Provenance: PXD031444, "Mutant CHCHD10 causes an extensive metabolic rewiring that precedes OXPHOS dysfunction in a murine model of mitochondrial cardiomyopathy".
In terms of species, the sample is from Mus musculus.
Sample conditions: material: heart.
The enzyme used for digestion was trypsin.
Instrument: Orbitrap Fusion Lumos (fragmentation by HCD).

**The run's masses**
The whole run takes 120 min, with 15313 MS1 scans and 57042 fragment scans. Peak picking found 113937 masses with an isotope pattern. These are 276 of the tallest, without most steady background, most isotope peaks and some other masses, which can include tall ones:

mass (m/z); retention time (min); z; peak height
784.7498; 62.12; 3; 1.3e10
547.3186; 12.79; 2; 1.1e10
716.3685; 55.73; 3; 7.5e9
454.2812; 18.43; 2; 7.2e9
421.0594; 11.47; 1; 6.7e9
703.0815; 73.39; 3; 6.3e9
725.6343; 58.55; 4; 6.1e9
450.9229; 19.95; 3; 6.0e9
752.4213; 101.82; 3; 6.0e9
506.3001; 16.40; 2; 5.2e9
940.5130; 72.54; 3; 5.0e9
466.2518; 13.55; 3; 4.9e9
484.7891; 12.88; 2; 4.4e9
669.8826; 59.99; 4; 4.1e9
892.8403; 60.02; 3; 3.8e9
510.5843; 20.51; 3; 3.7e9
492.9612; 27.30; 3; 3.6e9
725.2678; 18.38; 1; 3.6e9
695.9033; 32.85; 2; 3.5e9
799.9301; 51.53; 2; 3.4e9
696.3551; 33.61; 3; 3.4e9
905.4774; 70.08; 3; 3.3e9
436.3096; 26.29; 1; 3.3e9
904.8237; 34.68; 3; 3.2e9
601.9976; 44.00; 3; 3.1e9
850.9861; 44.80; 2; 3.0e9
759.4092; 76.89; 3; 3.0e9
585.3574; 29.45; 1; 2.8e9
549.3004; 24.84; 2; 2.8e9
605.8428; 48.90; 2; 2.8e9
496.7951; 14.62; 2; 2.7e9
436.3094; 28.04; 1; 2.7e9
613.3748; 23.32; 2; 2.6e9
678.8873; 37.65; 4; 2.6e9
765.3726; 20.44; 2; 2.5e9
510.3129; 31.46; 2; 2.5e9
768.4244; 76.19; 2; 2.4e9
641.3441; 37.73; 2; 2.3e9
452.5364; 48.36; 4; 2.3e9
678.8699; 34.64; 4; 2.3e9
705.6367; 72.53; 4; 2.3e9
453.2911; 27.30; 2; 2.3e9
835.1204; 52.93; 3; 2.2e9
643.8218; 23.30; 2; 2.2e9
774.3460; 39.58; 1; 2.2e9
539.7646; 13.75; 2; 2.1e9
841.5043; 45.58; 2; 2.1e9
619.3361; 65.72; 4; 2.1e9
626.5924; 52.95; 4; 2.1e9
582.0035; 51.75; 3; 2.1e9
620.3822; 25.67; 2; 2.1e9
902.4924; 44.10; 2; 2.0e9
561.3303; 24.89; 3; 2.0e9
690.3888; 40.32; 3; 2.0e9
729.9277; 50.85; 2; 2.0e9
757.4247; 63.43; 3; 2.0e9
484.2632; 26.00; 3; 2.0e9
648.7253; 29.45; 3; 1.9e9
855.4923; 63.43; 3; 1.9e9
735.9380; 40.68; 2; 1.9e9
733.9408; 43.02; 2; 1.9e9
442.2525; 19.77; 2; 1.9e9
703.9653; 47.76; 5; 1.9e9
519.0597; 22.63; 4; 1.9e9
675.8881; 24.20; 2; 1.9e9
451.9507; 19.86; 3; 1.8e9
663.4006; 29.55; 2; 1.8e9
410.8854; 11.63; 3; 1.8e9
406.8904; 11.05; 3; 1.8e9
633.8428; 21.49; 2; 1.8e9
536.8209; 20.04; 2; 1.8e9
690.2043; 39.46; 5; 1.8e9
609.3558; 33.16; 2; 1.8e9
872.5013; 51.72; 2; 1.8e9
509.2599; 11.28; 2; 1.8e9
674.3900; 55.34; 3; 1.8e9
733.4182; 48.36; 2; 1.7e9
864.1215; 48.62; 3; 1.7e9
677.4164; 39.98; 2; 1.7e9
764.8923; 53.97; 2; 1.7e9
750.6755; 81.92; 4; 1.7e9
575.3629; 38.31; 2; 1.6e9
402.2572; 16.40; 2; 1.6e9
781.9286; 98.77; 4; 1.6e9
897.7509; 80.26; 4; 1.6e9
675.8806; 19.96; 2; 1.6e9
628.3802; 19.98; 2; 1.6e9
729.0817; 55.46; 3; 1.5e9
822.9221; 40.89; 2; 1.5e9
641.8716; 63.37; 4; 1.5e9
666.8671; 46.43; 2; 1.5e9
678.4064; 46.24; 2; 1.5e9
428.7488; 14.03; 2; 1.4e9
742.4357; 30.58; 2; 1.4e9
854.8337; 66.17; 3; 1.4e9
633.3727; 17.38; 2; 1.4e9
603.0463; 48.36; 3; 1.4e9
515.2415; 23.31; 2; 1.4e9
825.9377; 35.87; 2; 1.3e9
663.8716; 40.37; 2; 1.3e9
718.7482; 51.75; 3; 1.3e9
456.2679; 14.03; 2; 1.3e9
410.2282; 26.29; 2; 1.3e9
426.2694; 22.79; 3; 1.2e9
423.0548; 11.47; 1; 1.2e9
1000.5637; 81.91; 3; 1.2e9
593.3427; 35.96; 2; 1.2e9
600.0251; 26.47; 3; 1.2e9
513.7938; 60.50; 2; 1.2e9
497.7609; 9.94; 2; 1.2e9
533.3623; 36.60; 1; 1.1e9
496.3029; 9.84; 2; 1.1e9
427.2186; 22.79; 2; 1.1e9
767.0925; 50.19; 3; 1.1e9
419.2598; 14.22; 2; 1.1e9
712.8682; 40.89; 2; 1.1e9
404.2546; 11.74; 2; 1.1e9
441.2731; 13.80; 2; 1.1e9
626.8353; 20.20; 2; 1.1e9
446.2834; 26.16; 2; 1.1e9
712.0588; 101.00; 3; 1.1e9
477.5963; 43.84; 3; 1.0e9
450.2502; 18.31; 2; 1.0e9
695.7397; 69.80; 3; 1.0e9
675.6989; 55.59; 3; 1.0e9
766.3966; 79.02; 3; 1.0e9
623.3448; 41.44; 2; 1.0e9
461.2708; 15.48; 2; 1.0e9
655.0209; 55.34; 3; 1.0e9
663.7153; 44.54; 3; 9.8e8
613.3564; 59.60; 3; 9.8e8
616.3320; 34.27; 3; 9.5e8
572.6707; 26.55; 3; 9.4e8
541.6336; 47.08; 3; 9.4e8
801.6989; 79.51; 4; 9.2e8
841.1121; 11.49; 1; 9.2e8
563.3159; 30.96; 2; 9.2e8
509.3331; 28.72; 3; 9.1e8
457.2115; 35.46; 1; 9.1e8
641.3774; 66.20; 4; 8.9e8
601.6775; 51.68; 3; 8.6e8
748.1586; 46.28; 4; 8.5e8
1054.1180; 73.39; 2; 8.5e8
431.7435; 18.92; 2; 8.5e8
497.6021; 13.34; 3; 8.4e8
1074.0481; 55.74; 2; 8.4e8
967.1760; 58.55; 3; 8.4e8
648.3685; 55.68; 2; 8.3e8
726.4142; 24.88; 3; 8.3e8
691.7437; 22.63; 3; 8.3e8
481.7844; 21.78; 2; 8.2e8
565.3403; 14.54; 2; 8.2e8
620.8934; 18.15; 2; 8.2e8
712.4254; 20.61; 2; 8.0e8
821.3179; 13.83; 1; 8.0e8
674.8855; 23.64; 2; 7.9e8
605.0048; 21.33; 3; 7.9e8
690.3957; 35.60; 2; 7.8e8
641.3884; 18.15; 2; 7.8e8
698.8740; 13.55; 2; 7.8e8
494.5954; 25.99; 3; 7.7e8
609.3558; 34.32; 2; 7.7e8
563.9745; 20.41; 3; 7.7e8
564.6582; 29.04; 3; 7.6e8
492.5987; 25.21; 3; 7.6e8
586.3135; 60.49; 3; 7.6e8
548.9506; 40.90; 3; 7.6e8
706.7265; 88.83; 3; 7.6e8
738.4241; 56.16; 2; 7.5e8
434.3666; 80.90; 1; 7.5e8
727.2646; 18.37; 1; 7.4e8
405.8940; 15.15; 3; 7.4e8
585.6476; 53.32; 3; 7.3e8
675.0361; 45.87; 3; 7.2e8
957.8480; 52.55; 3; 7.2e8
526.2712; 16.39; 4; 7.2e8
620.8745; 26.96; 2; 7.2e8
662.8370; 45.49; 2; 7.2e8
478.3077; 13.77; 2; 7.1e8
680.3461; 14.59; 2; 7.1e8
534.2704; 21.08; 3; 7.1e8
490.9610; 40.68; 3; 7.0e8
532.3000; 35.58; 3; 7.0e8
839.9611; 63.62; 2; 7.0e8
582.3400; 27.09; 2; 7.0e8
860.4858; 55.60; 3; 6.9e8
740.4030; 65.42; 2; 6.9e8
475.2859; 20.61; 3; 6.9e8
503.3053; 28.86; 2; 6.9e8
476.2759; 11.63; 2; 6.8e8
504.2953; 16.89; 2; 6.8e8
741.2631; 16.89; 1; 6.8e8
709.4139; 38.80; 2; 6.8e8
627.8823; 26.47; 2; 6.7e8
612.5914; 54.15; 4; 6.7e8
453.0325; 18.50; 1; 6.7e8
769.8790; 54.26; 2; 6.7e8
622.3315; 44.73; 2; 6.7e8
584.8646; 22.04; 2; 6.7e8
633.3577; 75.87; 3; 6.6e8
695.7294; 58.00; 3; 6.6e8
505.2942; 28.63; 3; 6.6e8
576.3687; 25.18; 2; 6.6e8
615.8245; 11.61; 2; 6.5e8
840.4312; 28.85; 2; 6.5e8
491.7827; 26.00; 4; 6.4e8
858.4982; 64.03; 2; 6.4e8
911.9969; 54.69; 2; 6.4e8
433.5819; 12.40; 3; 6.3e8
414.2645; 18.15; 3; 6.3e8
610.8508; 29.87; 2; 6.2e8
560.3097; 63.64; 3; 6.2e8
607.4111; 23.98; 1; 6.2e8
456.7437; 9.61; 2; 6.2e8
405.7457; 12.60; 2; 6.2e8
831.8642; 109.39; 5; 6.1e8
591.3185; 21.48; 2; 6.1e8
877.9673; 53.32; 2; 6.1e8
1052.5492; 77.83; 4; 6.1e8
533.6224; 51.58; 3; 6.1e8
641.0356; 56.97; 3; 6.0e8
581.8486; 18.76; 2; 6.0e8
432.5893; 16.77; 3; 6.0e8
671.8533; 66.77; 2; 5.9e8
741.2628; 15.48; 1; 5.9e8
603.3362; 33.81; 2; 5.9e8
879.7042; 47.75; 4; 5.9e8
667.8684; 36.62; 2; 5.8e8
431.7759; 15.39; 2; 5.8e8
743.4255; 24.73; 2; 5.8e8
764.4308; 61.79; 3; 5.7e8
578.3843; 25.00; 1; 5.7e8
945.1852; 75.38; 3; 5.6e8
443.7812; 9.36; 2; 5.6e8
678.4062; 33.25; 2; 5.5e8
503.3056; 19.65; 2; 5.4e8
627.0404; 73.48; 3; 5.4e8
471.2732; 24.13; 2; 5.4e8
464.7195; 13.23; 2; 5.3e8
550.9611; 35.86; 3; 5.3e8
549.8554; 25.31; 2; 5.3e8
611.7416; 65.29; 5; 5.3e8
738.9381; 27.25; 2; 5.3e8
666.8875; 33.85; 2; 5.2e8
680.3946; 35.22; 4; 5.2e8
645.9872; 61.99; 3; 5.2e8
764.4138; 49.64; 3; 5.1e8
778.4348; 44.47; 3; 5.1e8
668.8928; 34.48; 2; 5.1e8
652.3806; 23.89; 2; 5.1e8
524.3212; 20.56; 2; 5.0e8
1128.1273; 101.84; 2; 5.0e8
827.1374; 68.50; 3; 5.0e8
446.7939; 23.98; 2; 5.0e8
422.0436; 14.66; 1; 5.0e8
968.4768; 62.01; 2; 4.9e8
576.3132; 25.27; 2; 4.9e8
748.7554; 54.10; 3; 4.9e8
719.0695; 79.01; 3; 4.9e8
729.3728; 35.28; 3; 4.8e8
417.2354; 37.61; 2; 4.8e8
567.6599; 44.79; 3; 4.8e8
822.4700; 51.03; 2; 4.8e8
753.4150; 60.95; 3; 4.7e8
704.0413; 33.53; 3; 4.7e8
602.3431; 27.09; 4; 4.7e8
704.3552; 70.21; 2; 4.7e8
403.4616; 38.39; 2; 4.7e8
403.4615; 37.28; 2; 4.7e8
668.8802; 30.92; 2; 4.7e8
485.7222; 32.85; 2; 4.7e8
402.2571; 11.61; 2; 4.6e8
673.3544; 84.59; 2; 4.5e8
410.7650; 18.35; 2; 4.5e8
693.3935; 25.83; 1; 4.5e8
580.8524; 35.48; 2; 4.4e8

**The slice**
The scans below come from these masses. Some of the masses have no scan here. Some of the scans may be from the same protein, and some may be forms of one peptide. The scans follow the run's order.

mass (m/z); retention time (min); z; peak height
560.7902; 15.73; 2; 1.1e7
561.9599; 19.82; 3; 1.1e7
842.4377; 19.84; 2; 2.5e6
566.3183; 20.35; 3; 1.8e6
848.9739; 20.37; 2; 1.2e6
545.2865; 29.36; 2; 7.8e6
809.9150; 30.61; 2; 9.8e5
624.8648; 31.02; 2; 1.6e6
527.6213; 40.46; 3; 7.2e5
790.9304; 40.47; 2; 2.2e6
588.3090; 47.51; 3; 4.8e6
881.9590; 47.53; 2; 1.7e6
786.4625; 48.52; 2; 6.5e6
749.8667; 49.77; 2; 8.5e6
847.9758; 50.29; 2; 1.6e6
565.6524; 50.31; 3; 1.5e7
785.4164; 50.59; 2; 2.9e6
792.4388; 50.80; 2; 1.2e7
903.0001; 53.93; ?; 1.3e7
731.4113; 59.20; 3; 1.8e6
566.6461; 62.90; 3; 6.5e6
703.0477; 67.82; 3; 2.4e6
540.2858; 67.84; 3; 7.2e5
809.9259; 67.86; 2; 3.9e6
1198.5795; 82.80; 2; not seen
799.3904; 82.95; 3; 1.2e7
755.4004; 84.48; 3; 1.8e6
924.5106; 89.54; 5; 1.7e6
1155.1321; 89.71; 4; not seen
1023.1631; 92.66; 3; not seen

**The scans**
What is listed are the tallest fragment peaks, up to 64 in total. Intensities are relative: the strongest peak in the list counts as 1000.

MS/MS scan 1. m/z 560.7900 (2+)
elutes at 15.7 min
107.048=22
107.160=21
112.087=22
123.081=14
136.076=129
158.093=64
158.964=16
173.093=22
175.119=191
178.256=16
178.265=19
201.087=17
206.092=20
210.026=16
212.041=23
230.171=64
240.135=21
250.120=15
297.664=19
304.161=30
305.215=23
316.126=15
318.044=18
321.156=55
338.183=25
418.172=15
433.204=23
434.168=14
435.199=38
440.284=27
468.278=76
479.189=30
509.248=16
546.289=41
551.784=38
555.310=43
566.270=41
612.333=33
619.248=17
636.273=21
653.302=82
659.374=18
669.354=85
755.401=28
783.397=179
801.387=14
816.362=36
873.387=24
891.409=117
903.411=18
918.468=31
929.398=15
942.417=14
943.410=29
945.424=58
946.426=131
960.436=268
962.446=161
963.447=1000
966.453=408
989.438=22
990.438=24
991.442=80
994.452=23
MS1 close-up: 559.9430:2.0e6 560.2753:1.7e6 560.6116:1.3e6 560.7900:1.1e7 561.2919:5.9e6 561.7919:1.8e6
Proposed peptide: [+304.2071]-YSGGNYR
Estimated confidence: 0.99
Annotation: 175.119 y1, 783.397 b5, 136.076 imm Y, 669.354 b4, 653.302 y6, 468.278 b1, 158.093 y1-NH3, 321.156 y2-NH3, 555.310 b2, 566.270 y5, 551.784 parent-H2O++, 435.199 y3-NH3, 612.333 b3, 755.401 a5, 440.284 a1, 338.183 y2, 305.215 cleaved tag, 112.087 imm R-NH3, 636.273 y6-NH3, 509.248 y4, 316.126 int SGGN

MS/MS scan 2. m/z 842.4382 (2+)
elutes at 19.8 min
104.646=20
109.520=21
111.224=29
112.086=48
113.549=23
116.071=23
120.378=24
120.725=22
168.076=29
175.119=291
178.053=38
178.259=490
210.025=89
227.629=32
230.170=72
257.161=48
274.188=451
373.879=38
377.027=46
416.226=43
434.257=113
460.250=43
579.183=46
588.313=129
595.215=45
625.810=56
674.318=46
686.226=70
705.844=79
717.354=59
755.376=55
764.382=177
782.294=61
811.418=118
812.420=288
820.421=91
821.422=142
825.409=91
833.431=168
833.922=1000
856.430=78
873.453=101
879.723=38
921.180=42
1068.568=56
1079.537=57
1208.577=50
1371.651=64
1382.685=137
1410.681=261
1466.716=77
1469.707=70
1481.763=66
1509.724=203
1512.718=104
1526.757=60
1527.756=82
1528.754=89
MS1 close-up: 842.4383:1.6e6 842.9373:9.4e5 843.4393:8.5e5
Proposed peptide: [+304.2071]-EFTEREQGEVR
Estimated confidence: 0.99
Annotation: 833.922 parent-NH3++, 274.188 y2, 175.119 y1, 1410.681 b9, 833.431 parent-H2O++, 1382.685 a9, 588.313 y5, 811.418 b4, 434.257 b1, 873.453 y7, 705.844 b9++, 856.430 y7-NH3, 717.354 y6, 1079.537 b6-NH3, 625.810 y10++, 755.376 b10++, 257.161 y2-NH3, 112.086 imm R-NH3, 460.250 y4

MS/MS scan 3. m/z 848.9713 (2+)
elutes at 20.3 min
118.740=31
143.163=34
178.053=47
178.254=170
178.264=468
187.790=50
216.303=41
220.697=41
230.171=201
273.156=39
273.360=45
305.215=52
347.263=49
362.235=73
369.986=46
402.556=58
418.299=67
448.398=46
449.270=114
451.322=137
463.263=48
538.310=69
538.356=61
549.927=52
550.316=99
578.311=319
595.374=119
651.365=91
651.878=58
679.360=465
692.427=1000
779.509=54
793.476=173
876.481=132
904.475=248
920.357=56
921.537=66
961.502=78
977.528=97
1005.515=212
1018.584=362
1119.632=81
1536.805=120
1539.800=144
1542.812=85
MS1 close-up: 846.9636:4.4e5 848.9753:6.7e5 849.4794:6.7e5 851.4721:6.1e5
Proposed peptide: [+304.2071]-GSETPGATPGSK[+304.2071]
Estimated confidence: 0.99
Annotation: 692.427 y4, 679.360 b4, 1018.584 y8, 578.311 b3, 904.475 b7, 1005.515 b8, 793.476 y5, 451.322 y1, 876.481 a7, 595.374 y3, 449.270 b2, 550.316 a3, 977.528 a8, 651.365 a4, 1119.632 y9, 362.235 b1, 921.537 y7, 538.356 y2, 305.215 cleaved tag

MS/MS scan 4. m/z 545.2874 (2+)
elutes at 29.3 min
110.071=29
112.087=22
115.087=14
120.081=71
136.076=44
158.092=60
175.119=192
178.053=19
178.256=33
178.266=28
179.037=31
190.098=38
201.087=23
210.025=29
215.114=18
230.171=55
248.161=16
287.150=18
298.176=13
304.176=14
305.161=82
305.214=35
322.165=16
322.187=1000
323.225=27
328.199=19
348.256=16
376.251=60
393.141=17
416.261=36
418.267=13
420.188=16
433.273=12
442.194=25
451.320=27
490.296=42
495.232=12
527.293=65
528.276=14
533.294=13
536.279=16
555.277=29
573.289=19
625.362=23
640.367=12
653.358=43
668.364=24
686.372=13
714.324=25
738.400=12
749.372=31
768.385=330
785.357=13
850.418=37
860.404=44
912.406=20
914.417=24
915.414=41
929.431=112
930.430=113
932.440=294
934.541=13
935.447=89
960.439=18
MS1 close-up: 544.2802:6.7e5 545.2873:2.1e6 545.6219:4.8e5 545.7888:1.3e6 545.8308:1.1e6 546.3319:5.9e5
Proposed peptide: [+304.2071]-AGGYDFR
Estimated confidence: 0.98
Annotation: 322.187 y2, 768.385 b5, 175.119 y1, 305.161 y2-NH3, 120.081 imm F, 158.092 y1-NH3, 376.251 b1, 136.076 imm Y, 653.358 b4, 490.296 b3, 305.214 cleaved tag, 714.324 y6, 625.362 a4, 112.087 imm R-NH3, 393.141 int GGYD, 348.256 a1, 536.279 parent-H2O++, 420.188 y3-NH3, 304.176 y2-H2O, 433.273 b2

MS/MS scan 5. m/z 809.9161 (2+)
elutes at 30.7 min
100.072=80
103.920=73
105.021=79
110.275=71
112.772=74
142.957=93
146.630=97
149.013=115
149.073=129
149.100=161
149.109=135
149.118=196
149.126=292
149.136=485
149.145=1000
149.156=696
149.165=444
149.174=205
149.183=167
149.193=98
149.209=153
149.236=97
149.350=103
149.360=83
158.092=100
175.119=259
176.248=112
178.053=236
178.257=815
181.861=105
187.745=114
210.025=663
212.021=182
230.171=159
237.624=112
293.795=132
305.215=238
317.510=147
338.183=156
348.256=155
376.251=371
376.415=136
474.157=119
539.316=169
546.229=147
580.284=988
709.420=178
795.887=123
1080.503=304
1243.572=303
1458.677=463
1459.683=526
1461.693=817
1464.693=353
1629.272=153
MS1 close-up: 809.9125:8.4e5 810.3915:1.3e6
Proposed peptide: [+304.2071]-AYGLQSDNQYR
Estimated confidence: 0.99
Annotation: 580.284 y4, 376.251 b1, 1080.503 y9, 1243.572 y10, 175.119 y1, 305.215 cleaved tag, 709.420 b4, 539.316 b2, 338.183 y2, 348.256 a1, 158.092 y1-NH3

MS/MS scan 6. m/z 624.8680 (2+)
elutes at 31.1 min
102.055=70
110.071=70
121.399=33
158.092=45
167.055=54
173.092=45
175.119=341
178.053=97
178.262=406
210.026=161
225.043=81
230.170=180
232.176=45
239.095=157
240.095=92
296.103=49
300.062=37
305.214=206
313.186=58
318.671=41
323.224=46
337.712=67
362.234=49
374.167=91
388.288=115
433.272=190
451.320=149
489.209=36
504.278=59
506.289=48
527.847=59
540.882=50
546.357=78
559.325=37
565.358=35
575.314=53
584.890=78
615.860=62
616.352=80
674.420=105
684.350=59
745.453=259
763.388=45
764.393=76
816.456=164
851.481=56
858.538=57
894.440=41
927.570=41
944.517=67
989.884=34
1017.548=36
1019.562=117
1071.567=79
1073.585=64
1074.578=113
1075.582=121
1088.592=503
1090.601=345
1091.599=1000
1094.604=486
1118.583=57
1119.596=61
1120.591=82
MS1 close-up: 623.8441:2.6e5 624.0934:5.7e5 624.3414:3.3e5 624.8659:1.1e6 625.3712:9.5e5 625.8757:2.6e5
Proposed peptide: [+304.2071]-QLQAISER
Estimated confidence: 0.99
Annotation: 175.119 y1, 745.453 b4, 305.214 cleaved tag, 433.272 b1, 816.456 y7, 674.420 b3, 374.167 y3-NH3, 616.352 parent-NH3++, 546.357 b2, 102.055 imm E, 615.860 parent-H2O++, 504.278 y4, 313.186 int LQA, 858.538 b5, 575.314 y5, 158.092 y1-NH3

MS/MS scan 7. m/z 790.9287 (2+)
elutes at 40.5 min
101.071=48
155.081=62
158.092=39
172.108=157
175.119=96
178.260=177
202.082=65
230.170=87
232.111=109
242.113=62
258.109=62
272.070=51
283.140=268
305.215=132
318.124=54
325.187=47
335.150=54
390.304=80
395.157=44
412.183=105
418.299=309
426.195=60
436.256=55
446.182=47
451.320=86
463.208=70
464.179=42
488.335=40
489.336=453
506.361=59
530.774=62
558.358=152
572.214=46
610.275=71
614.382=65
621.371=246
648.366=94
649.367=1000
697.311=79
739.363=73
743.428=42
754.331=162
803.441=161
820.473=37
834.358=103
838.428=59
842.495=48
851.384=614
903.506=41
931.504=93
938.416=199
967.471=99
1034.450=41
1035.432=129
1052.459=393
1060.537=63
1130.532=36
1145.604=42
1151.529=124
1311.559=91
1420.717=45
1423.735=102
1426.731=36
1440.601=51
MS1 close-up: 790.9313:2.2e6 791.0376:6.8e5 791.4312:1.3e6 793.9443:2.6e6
Proposed peptide: [+304.2071]-MSSEVEYK[+304.2071]
Estimated confidence: 0.90
Annotation: 305.215 cleaved tag, 967.471 b6, 451.320 y1, 739.363 b4, 614.382 y2, 838.428 b5, 436.256 b1, 842.495 y4, 1145.604 y7, 743.428 y3, 1130.532 b7

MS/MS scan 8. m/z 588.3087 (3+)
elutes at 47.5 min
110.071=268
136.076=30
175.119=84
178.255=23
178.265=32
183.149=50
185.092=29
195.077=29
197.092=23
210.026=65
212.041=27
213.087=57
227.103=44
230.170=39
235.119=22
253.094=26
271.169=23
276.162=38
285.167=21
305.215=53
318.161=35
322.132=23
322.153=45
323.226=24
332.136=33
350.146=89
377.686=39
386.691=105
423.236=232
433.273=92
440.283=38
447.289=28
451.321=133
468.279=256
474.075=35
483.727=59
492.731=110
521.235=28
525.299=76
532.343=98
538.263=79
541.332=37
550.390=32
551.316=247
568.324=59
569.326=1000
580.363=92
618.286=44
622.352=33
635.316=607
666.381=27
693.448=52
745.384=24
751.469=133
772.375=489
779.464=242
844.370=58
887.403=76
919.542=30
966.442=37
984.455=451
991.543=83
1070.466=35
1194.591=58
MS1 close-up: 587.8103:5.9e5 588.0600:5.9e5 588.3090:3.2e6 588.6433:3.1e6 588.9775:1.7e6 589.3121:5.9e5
Proposed peptide: [+304.2071]-YTPIPDHPDFTR
Estimated confidence: 0.99
Annotation: 569.326 b2, 635.316 y5, 772.375 y6, 984.455 y8, 110.071 imm H, 468.279 b1, 551.316 b2-H2O, 779.464 b4, 423.236 y3, 751.469 a4, 492.731 y8++, 386.691 y6++, 350.146 int PDH, 175.119 y1, 991.543 b6, 538.263 y4, 887.403 y7, 483.727 y8-H2O++, 1194.591 y10, 213.087 int PD, 305.215 cleaved tag, 618.286 y5-NH3, 377.686 y6-H2O++, 440.283 a1, 966.442 y8-H2O, 541.332 a2, 318.161 y5++, 136.076 imm Y, 185.092 int PD-CO, 521.235 y4-NH3, 666.381 b3, 253.094 int DH, 235.119 int HP

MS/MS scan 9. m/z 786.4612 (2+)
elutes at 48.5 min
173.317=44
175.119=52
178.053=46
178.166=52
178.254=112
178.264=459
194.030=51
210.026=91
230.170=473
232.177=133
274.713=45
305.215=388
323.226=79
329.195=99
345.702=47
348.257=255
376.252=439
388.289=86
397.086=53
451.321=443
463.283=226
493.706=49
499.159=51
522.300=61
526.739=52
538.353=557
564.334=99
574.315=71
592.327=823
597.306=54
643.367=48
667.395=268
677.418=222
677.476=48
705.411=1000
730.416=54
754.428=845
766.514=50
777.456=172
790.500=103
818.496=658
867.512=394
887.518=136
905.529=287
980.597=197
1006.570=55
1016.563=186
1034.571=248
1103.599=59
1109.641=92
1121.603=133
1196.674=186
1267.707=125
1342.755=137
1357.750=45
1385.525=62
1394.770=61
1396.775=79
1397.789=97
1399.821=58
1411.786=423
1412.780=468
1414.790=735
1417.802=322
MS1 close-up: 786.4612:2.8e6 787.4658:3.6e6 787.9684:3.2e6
Proposed peptide: [+304.2071]-ASELISESK[+304.2071]
Estimated confidence: 0.99
Annotation: 705.411 b4, 754.428 y4, 592.327 b3, 818.496 b5, 538.353 y2, 451.321 y1, 376.252 b1, 867.512 y5, 305.215 cleaved tag, 905.529 b6, 667.395 y3, 348.257 a1, 1034.571 b7, 463.283 b2, 677.418 a4, 980.597 y6, 1196.674 y8, 1016.563 b7-H2O, 777.456 parent-H2O++, 887.518 b6-H2O, 1121.603 b8, 790.500 a5, 564.334 a3, 1109.641 y7, 574.315 b3-H2O, 1103.599 b8-H2O, 1006.570 a7

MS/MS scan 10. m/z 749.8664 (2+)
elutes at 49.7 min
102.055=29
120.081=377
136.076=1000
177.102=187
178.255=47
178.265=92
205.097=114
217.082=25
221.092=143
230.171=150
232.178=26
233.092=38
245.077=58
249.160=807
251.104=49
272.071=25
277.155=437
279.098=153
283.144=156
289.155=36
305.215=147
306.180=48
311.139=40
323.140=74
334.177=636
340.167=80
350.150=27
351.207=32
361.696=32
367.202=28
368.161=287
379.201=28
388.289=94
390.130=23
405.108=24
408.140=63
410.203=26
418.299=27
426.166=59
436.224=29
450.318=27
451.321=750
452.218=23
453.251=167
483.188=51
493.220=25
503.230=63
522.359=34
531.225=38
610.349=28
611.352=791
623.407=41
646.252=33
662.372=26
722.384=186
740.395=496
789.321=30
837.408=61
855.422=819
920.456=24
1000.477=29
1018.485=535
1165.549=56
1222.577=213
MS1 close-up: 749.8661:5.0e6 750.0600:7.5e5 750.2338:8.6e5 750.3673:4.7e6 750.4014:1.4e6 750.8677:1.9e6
Proposed peptide: IYGFYDEC[+57.0215]K[+304.2071]
Estimated confidence: 0.99
Annotation: 136.076 imm Y, 855.422 y4, 249.160 a2, 611.352 y2, 451.321 y1, 334.177 b3, 1018.485 y5, 740.395 y3, 277.155 b2, 120.081 imm F, 368.161 int YGF, 1222.577 y7, 177.102 int GF-CO, 722.384 y3-H2O, 283.144 int FY-CO, 279.098 int YD, 305.215 cleaved tag, 221.092 int YG, 205.097 int GF, 408.140 int YDE, 837.408 y4-H2O, 426.166 int FYD, 245.077 int DE, 1165.549 y6, 483.188 int GFYD, 251.104 int YD-CO, 306.180 a3, 311.139 int FY, 531.225 int YGFY, 1000.477 y5-H2O, 102.055 imm E, 217.082 int DE-CO, 405.108 int DEC[+57.0215], 390.130 int YDE-H2O

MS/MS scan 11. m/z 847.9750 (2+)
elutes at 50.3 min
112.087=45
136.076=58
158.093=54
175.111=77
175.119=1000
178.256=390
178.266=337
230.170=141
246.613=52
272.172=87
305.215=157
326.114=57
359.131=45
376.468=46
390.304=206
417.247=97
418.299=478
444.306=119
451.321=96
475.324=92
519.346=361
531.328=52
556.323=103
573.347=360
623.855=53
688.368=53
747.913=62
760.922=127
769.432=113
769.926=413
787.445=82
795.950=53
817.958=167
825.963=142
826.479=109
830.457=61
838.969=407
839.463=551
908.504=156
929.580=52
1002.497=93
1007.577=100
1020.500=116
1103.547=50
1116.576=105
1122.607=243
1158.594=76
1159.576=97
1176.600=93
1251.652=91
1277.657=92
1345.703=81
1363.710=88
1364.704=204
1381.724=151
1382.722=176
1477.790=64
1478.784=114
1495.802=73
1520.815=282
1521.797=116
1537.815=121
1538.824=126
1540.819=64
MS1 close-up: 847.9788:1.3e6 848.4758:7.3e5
Proposed peptide: [+304.2071]-LTPYEVDELRR
Estimated confidence: 0.99
Annotation: 175.119 y1, 839.463 parent-NH3++, 418.299 b1, 838.969 parent-H2O++, 519.346 b2, 573.347 y4, 1520.815 b10, 1122.607 b7, 390.304 a1, 1364.704 b9, 305.215 cleaved tag, 908.504 b5, 760.922 b10++, 444.306 y3, 769.432 y6-H2O, 556.323 y4-NH3, 1007.577 b6, 1159.576 y9-NH3, 1176.600 y9, 1277.657 y10, 1251.652 b8, 787.445 y6, 1158.594 y9-H2O, 136.076 imm Y, 158.093 y1-NH3, 688.368 y5, 112.087 imm R-NH3

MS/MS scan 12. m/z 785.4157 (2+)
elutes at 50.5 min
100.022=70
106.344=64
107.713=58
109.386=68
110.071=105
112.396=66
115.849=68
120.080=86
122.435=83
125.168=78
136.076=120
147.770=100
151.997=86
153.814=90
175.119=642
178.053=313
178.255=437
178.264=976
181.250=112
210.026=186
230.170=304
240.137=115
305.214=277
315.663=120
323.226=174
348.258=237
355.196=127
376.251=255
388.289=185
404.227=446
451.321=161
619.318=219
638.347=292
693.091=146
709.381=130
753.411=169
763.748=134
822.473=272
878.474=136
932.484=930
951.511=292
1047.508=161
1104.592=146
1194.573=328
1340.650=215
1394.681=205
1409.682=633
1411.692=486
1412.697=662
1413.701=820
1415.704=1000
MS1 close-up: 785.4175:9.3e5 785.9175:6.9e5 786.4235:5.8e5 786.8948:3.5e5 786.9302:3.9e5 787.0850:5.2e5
Proposed peptide: [+304.2071]-AFDAIESAQSAR
Estimated confidence: 0.99
Annotation: 932.484 y9, 175.119 y1, 1194.573 y11, 638.347 b3, 951.511 b6, 305.214 cleaved tag, 822.473 b5, 376.251 b1, 348.258 a1, 619.318 y6, 1047.508 y10, 709.381 b4, 120.080 imm F

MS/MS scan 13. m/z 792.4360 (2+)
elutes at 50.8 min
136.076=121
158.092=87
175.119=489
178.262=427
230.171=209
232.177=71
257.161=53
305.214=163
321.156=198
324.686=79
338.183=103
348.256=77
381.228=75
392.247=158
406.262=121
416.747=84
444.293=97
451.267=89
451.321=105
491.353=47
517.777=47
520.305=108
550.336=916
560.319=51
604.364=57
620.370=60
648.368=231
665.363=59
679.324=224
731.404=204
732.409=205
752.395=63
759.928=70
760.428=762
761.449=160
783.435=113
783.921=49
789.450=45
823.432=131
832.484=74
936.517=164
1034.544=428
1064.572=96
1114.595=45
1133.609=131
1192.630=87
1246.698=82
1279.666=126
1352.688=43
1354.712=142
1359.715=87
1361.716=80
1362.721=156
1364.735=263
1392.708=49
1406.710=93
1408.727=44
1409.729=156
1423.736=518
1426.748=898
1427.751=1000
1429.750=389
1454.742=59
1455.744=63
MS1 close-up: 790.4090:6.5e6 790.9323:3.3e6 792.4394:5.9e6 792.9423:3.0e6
Proposed peptide: [+304.2071]-SQQLASDVLYR
Estimated confidence: 0.90
Annotation: 550.336 y4, 175.119 y1, 1034.544 b7, 648.368 b3, 321.156 y2-NH3, 936.517 y8, 305.214 cleaved tag, 761.449 b4, 392.247 b1, 823.432 y7, 1133.609 b8, 136.076 imm Y, 783.435 parent-H2O++, 520.305 b2, 338.183 y2, 1064.572 y9, 451.267 y3, 1192.630 y10, 158.092 y1-NH3, 1246.698 b9, 832.484 b5, 752.395 y6, 620.370 a3, 665.363 y5, 783.921 parent-NH3++

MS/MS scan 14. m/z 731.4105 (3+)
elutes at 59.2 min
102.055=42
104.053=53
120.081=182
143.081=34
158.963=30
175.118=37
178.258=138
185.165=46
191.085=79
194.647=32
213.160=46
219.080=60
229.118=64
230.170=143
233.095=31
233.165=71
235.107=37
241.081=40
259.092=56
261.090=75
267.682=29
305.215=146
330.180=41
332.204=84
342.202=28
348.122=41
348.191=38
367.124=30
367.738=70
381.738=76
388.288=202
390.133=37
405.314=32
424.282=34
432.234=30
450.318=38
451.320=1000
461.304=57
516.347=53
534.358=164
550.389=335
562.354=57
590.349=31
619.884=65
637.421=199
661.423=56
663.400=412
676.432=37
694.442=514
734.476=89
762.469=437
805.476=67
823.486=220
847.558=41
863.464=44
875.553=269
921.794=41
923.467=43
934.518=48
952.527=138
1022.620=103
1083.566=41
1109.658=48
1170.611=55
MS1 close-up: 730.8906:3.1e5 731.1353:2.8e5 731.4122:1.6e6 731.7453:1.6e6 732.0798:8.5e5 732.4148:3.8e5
Proposed peptide: TK[+304.2071]EVIFSMEEGSVK[+304.2071]
Estimated confidence: 0.99
Annotation: 451.320 y1, 694.442 y4, 762.469 b4, 663.400 b3, 550.389 y2, 875.553 b5, 823.486 y5, 637.421 y3, 120.081 imm F, 534.358 b2, 305.215 cleaved tag, 952.527 y6, 1022.620 b6, 734.476 a4, 332.204 b3++, 191.085 int SM-CO, 381.738 b4++, 261.090 int ME, 805.476 y5-H2O, 229.118 int EV, 219.080 int SM, 562.354 int K[+304.2071]E, 661.423 int K[+304.2071]EV, 259.092 int EE, 516.347 b2-H2O, 104.053 imm M, 1109.658 b7, 934.518 y6-H2O, 213.160 int VI, 185.165 int VI-CO, 102.055 imm E, 1083.566 y7, 348.122 int SME, 330.180 int IFS-H2O, 847.558 a5, 241.081 int EE-H2O, 348.191 int IFS, 390.133 int MEE, 676.432 y4-H2O, 235.107 int FS, 233.095 int ME-CO, 267.682 b2++, 342.202 int EVI

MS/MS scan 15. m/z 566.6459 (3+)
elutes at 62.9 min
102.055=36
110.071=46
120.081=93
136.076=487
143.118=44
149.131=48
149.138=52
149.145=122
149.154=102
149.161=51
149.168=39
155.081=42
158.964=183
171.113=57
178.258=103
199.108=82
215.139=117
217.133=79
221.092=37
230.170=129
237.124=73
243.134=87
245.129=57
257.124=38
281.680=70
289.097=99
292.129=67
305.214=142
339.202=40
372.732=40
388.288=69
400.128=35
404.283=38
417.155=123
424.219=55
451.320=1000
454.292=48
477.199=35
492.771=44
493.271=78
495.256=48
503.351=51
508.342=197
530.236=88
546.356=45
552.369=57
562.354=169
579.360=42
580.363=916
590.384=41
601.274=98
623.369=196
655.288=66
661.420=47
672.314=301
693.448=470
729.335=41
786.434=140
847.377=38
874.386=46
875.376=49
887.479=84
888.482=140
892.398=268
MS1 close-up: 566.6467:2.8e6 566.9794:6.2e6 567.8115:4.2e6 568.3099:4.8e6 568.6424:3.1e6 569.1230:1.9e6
Proposed peptide: C[+57.0215]QQLAAYGILEK[+304.2071]
Estimated confidence: 0.99
Annotation: 451.320 y1, 580.363 y2, 136.076 imm Y, 693.448 y3, 672.314 b6, 892.398 b8, 562.354 y2-H2O, 305.214 cleaved tag, 417.155 b3, 215.139 int LE-CO, 289.097 b2, 601.274 b5, 530.236 b4, 243.134 int LE, 281.680 y2-H2O++, 292.129 int AYG, 655.288 b6-NH3, 171.113 int GI, 875.376 b8-NH3, 874.386 b8-H2O, 143.118 int GI-CO, 257.124 int QQ, 221.092 int YG, 102.055 imm E, 400.128 b3-NH3

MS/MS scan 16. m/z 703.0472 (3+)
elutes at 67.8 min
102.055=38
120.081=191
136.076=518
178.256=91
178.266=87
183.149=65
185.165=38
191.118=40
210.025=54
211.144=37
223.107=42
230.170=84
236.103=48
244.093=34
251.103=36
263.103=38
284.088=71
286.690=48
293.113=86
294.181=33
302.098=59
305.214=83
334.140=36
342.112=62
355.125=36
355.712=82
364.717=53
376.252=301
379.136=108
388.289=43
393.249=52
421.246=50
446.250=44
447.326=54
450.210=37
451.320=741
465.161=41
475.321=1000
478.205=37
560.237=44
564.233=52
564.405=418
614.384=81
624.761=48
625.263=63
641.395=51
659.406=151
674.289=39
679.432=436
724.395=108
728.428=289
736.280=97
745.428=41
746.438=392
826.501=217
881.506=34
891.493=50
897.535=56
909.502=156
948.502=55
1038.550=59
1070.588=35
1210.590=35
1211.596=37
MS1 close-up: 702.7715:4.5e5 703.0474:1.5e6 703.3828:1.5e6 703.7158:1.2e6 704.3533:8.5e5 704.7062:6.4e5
Proposed peptide: [+304.2071]-AVPSSYEGDAFDLK[+304.2071]
Estimated confidence: 0.99
Annotation: 475.321 b2, 451.320 y1, 136.076 imm Y, 679.432 y3, 564.405 y2, 746.438 b5, 376.252 b1, 728.428 b5-H2O, 826.501 y4, 120.081 imm F, 909.502 b6, 659.406 b4, 293.113 int YE, 305.214 cleaved tag, 284.088 int EGD-H2O, 1038.550 b7, 302.098 int EGD, 897.535 y5, 447.326 a2, 564.233 int PSSYE, 641.395 b4-H2O, 891.493 b6-H2O, 223.107 int SY-CO, 465.161 int YEGD, 263.103 int FD, 102.055 imm E, 1211.596 b9 isotope, 334.140 int DAF, 251.103 int SY, 1210.590 b9, 244.093 int GDA, 881.506 a6

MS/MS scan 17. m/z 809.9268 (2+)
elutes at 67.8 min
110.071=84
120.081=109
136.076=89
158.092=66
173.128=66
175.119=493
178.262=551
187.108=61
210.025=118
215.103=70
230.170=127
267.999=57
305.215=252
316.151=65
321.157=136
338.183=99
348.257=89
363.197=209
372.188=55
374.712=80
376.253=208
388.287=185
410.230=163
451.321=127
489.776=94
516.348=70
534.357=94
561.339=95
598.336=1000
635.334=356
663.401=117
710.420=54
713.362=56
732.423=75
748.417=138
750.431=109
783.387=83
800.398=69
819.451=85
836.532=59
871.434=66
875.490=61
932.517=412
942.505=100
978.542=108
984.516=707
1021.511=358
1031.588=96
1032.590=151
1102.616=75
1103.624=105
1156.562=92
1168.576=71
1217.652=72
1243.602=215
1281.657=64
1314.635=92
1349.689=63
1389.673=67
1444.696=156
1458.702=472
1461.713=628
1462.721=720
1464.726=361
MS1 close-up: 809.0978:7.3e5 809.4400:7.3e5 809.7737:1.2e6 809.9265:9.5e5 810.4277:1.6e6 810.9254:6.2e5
Proposed peptide: [+304.2071]-ASGDIASDFLYR
Estimated confidence: 0.99
Annotation: 598.336 y4, 984.516 y8, 175.119 y1, 1021.511 b8, 635.334 b4, 305.215 cleaved tag, 1243.602 y11, 376.253 b1, 748.417 b5, 321.157 y2-NH3, 120.081 imm F, 338.183 y2, 1156.562 y10, 348.257 a1, 136.076 imm Y, 819.451 b6, 1168.576 b9, 800.398 y6, 158.092 y1-NH3, 871.434 y7, 1281.657 b10, 713.362 y5

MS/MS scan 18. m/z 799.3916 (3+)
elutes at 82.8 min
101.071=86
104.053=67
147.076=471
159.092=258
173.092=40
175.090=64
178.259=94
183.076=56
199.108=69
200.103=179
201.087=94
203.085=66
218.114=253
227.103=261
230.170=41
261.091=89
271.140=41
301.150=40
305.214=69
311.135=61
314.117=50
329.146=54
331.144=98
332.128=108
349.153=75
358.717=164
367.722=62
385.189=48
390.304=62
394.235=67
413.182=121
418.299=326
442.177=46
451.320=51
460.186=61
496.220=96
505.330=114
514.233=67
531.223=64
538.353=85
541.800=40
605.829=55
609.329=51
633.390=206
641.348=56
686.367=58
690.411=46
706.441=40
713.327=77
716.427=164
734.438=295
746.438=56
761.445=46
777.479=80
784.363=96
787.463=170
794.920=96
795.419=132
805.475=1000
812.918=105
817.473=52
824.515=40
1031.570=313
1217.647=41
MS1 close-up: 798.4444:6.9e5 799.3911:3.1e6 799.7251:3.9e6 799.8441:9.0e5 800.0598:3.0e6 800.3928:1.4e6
Proposed peptide: [+304.2071]-ISQTAPEWTAQAMEAQMAQ
Estimated confidence: 0.99
Annotation: 805.475 b5, 147.076 y1, 418.299 b1, 1031.570 b7, 734.438 b4, 227.103 int PE, 159.092 imm W, 218.114 y2, 633.390 b3, 200.103 y2-H2O, 787.463 b5-H2O, 716.427 b4-H2O, 413.182 int PEW, 505.330 b2, 332.128 y3-NH3, 331.144 y3-H2O, 201.087 y2-NH3, 261.091 int ME, 101.071 imm Q, 777.479 a5, 713.327 int PEWTAQ, 349.153 y3, 305.214 cleaved tag, 199.108 int PE-CO, 514.233 int PEWT, 104.053 imm M, 203.085 int AM, 531.223 y5-NH3, 175.090 int AM-CO, 390.304 a1, 311.135 int EAQ-H2O, 460.186 y4-NH3, 329.146 int EAQ, 1217.647 b8, 271.140 int AQA, 173.092 int TA, 301.150 int QTA, 706.441 a4

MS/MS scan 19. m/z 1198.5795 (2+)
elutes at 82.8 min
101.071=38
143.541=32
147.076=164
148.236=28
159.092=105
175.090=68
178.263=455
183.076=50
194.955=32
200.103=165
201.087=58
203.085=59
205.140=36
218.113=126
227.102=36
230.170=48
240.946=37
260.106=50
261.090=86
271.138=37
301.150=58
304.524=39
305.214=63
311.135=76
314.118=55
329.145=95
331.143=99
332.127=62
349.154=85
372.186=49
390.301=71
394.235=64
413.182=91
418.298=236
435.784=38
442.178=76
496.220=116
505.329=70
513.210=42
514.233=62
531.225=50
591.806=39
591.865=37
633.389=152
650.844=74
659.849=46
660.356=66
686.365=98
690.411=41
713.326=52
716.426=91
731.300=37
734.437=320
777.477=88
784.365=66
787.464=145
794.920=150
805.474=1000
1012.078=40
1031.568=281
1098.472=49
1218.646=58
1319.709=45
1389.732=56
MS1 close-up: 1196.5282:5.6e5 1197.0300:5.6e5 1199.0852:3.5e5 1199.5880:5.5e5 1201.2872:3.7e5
The same neutral mass as scan 18, at another charge and at about the same time. Shared peaks include that scan's b2, b3, b4, b5, b7, y1, y2 and y3.
Proposed peptide: [+304.2071]-ISQTAPEWTAQAMEAQMAQ
Estimated confidence: 0.99
Annotation: 805.474 b5, 734.437 b4, 1031.568 b7, 418.298 b1, 200.103 y2-H2O, 147.076 y1, 633.389 b3, 787.464 b5-H2O, 218.113 y2, 159.092 imm W, 331.143 y3-H2O, 329.145 int EAQ, 716.426 b4-H2O, 413.182 int PEW, 777.477 a5, 261.090 int ME, 349.154 y3, 311.135 int EAQ-H2O, 390.301 a1, 505.329 b2, 175.090 int AM-CO, 305.214 cleaved tag, 332.127 y3-NH3, 514.233 int PEWT, 203.085 int AM, 201.087 y2-NH3, 301.150 int QTA, 1389.732 b10, 713.326 int PEWTAQ, 531.225 y5-NH3, 260.106 int QM, 372.186 int TAQA, 101.071 imm Q, 271.138 int AQA, 227.102 int PE

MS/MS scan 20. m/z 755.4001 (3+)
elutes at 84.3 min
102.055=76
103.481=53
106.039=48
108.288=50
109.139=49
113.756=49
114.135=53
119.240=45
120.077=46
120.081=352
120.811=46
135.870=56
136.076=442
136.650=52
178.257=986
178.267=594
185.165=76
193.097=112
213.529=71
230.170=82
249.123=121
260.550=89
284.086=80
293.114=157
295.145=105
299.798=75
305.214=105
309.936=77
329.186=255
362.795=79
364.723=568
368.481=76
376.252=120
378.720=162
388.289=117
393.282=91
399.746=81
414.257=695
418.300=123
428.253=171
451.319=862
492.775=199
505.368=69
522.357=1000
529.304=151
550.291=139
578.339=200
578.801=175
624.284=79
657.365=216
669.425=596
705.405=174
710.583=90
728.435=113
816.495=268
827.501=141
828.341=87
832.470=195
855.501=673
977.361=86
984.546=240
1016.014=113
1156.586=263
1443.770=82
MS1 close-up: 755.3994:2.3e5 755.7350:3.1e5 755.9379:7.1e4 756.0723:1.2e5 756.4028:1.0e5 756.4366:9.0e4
Proposed peptide: [+304.2071]-AH[+15.9949]QVVEDGYEFFAK[+304.2071]
Estimated confidence: 0.90
Annotation: 522.357 y2, 451.319 y1, 855.501 b5, 669.425 y3, 136.076 imm Y, 120.081 imm F, 816.495 y4, 1156.586 b8, 329.186 b3++, 984.546 b6, 657.365 b3, 492.775 b6++, 578.801 b8++, 428.253 b5++, 378.720 b4++, 293.114 int YE, 529.304 b2, 827.501 a5, 550.291 b7++, 376.252 b1, 305.214 cleaved tag, 295.145 int FF, 102.055 imm E

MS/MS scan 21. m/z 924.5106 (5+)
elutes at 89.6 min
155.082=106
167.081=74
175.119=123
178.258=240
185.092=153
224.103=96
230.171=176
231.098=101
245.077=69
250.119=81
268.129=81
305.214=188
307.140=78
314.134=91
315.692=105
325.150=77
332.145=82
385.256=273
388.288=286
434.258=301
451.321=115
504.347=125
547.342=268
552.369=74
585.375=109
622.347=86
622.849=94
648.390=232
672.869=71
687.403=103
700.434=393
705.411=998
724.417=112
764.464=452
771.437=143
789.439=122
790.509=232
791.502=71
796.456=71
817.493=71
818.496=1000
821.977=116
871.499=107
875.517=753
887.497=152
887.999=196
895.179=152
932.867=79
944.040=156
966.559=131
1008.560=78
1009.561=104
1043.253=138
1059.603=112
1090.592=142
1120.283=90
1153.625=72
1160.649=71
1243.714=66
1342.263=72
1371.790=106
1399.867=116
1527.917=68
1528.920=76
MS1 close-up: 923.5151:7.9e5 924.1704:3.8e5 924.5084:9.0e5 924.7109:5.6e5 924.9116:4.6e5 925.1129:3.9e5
Proposed peptide: [+304.2071]-EITGIGPSTTTETETIAK[+304.2071]YEIMDGAPVK[+304.2071]GESIPIR selected as M+1
Estimated confidence: 0.99
Annotation: 818.496 b5, 705.411 b4, 875.517 b6, 764.464 y12++, 700.434 y10++, 434.258 b1, 385.256 y3, 547.342 b2, 648.390 b3, 887.999 y14++ isotope, 305.214 cleaved tag, 944.040 y15++, 185.092 int PS, 887.497 y14++, 771.437 y7, 504.347 int AK[+304.2071], 175.119 y1, 1399.867 y10, 821.977 y13++, 1059.603 b8, 585.375 y5, 155.082 int GP, 687.403 b4-H2O, 231.098 int TE, 314.134 int TTE-H2O, 332.145 int TTE, 1008.560 y16++, 1528.920 y12 isotope, 167.081 int PS-H2O, 796.456 int AK[+304.2071]YE, 1160.649 b9, 1527.917 y12

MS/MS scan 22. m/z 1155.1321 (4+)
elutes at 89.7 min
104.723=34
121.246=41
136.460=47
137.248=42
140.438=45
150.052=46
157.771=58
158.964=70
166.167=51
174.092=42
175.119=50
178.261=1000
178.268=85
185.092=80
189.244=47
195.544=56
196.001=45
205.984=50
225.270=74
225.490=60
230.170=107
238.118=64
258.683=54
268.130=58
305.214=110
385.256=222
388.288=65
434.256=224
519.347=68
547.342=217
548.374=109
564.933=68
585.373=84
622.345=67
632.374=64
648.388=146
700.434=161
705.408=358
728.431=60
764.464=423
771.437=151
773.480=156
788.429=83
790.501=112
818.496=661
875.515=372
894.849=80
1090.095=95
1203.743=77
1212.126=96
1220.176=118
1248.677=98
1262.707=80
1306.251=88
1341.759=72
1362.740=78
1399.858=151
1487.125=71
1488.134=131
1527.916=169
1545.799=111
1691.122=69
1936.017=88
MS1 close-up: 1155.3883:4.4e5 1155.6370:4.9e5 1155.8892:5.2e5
Proposed peptide: [+304.2071]-EITGIGPSTTTETETIAK[+304.2071]YEIMDGAPVK[+304.2071]GESIPIR
Estimated confidence: 0.99
Annotation: 818.496 b5, 764.464 y12++, 875.515 b6, 705.408 b4, 434.256 b1, 385.256 y3, 547.342 b2, 1527.916 y12, 700.434 y10++, 771.437 y7, 1399.858 y10, 648.388 b3, 1220.176 b18++, 790.501 a5, 1545.799 b23++, 305.214 cleaved tag, 1090.095 y17++, 1936.017 b16, 1306.251 y18++, 585.373 y5, 894.849 y19+++, 185.092 int PS, 1362.740 b11, 1203.743 y8, 1341.759 y19++, 519.347 a2, 175.119 y1

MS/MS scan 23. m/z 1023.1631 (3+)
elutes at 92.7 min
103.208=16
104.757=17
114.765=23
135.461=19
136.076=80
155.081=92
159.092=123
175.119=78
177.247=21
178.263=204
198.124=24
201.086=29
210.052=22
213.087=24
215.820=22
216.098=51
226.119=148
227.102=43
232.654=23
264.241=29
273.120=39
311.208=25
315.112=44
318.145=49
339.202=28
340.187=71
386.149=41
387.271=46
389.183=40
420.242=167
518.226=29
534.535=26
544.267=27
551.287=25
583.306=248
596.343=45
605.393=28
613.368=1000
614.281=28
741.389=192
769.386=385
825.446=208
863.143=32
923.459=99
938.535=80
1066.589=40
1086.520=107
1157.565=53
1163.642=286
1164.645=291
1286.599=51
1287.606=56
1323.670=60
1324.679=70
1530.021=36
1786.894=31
Proposed peptide: [+304.2071]-DYWPGYAEGNTWC[+57.0215]PGALPDPEIVR
Estimated confidence: 0.99
Annotation: 613.368 y5, 769.386 b3, 1164.645 y11 isotope, 1163.642 y11, 583.306 b2, 825.446 y7, 741.389 a3, 420.242 b1, 226.119 int PGA, 159.092 imm W, 1086.520 b6, 923.459 b5, 155.081 int PG, 136.076 imm Y, 938.535 y8, 175.119 y1, 340.187 int PEI, 1324.679 y12 isotope, 1323.670 y12, 1287.606 b8 isotope, 1157.565 b7, 216.098 int NT, 1286.599 b8, 318.145 int PGY, 387.271 y3, 596.343 y5-NH3, 315.112 int C[+57.0215]PG, 227.102 int PE, 386.149 int C[+57.0215]PGA, 1066.589 y10, 389.183 int PGYA, 273.120 int GNT, 518.226 int PGYAE, 201.086 int AE, 339.202 int PGAL, 551.287 int PGALPD, 213.087 int PD

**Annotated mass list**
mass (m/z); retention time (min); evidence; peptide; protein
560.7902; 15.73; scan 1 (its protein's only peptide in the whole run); [+304.2071]-YSGGNYR; Rbm3 (rests on one peptide)
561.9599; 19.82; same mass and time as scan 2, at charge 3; [+304.2071]-EFTEREQGEVR; Uchl1
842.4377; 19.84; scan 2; [+304.2071]-EFTEREQGEVR; Uchl1
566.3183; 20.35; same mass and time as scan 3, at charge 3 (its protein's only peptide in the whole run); [+304.2071]-GSETPGATPGSK[+304.2071]; Sf3b1 (rests on one peptide)
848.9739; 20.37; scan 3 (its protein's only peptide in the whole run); [+304.2071]-GSETPGATPGSK[+304.2071]; Sf3b1 (rests on one peptide)
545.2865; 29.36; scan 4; [+304.2071]-AGGYDFR; Nrap
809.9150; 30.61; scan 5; [+304.2071]-AYGLQSDNQYR; Nrap
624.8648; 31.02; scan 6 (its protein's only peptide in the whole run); [+304.2071]-QLQAISER; Washc1 (rests on one peptide)
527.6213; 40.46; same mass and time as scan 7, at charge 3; [+304.2071]-MSSEVEYK[+304.2071]; Nrap
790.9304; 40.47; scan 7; [+304.2071]-MSSEVEYK[+304.2071]; Nrap
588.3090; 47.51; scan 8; [+304.2071]-YTPIPDHPDFTR; Nrap
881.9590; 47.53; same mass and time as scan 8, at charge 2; [+304.2071]-YTPIPDHPDFTR; Nrap
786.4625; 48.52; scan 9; [+304.2071]-ASELISESK[+304.2071]; Nrap
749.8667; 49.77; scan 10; IYGFYDEC[+57.0215]K[+304.2071]; Ppp1cb (or a close relative)
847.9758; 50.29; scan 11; [+304.2071]-LTPYEVDELRR; Ddx17
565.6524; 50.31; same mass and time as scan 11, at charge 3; [+304.2071]-LTPYEVDELRR; Ddx17
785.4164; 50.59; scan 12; [+304.2071]-AFDAIESAQSAR; Vps13c
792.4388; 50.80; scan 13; [+304.2071]-SQQLASDVLYR; Nrap
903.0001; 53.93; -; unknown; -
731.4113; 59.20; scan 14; TK[+304.2071]EVIFSMEEGSVK[+304.2071]; Eml2
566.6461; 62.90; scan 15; C[+57.0215]QQLAAYGILEK[+304.2071]; Cops4
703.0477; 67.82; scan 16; [+304.2071]-AVPSSYEGDAFDLK[+304.2071]; Vps13c
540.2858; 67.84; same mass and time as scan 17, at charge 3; [+304.2071]-ASGDIASDFLYR; Nrap
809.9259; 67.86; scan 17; [+304.2071]-ASGDIASDFLYR; Nrap
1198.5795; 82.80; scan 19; [+304.2071]-ISQTAPEWTAQAMEAQMAQ; Cops4
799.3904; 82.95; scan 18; [+304.2071]-ISQTAPEWTAQAMEAQMAQ; Cops4
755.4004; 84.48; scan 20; [+304.2071]-AH[+15.9949]QVVEDGYEFFAK[+304.2071]; Ppp1cb (or a close relative)
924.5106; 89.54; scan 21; [+304.2071]-EITGIGPSTTTETETIAK[+304.2071]YEIMDGAPVK[+304.2071]GESIPIR selected as M+1; Vps26a
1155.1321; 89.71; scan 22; [+304.2071]-EITGIGPSTTTETETIAK[+304.2071]YEIMDGAPVK[+304.2071]GESIPIR; Vps26a
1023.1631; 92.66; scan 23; [+304.2071]-DYWPGYAEGNTWC[+57.0215]PGALPDPEIVR; Nrap

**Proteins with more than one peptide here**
- Scans 4, 5, 7, 8, 9, 13, 17 and 23: 8 peptides of Nebulin-related-anchoring protein (Nrap, Q80XB4). These scans cover residues 120-143, 608-615, 914-924, 1192-1200, 1295-1306, 1488-1499, 1521-1527 and 1612-1622 of its 1728 residues.
- Scans 10 and 20: 2 peptides of Serine/threonine-protein phosphatase PP1-beta catalytic subunit (Ppp1cb, P62141). These scans cover residues 132-140 and 246-259 of its 327 residues. Each could also come from a close relative.
- Scans 12 and 16: 2 peptides of Intermembrane lipid transfer protein VPS13C (Vps13c, Q8BX70). These scans cover residues 1584-1597 and 3717-3728 of its 3748 residues.
- Scans 15, 18 and 19: 2 peptides of COP9 signalosome complex subunit 4 (Cops4, O88544). These scans cover residues 255-266 and 388-406 of its 406 residues.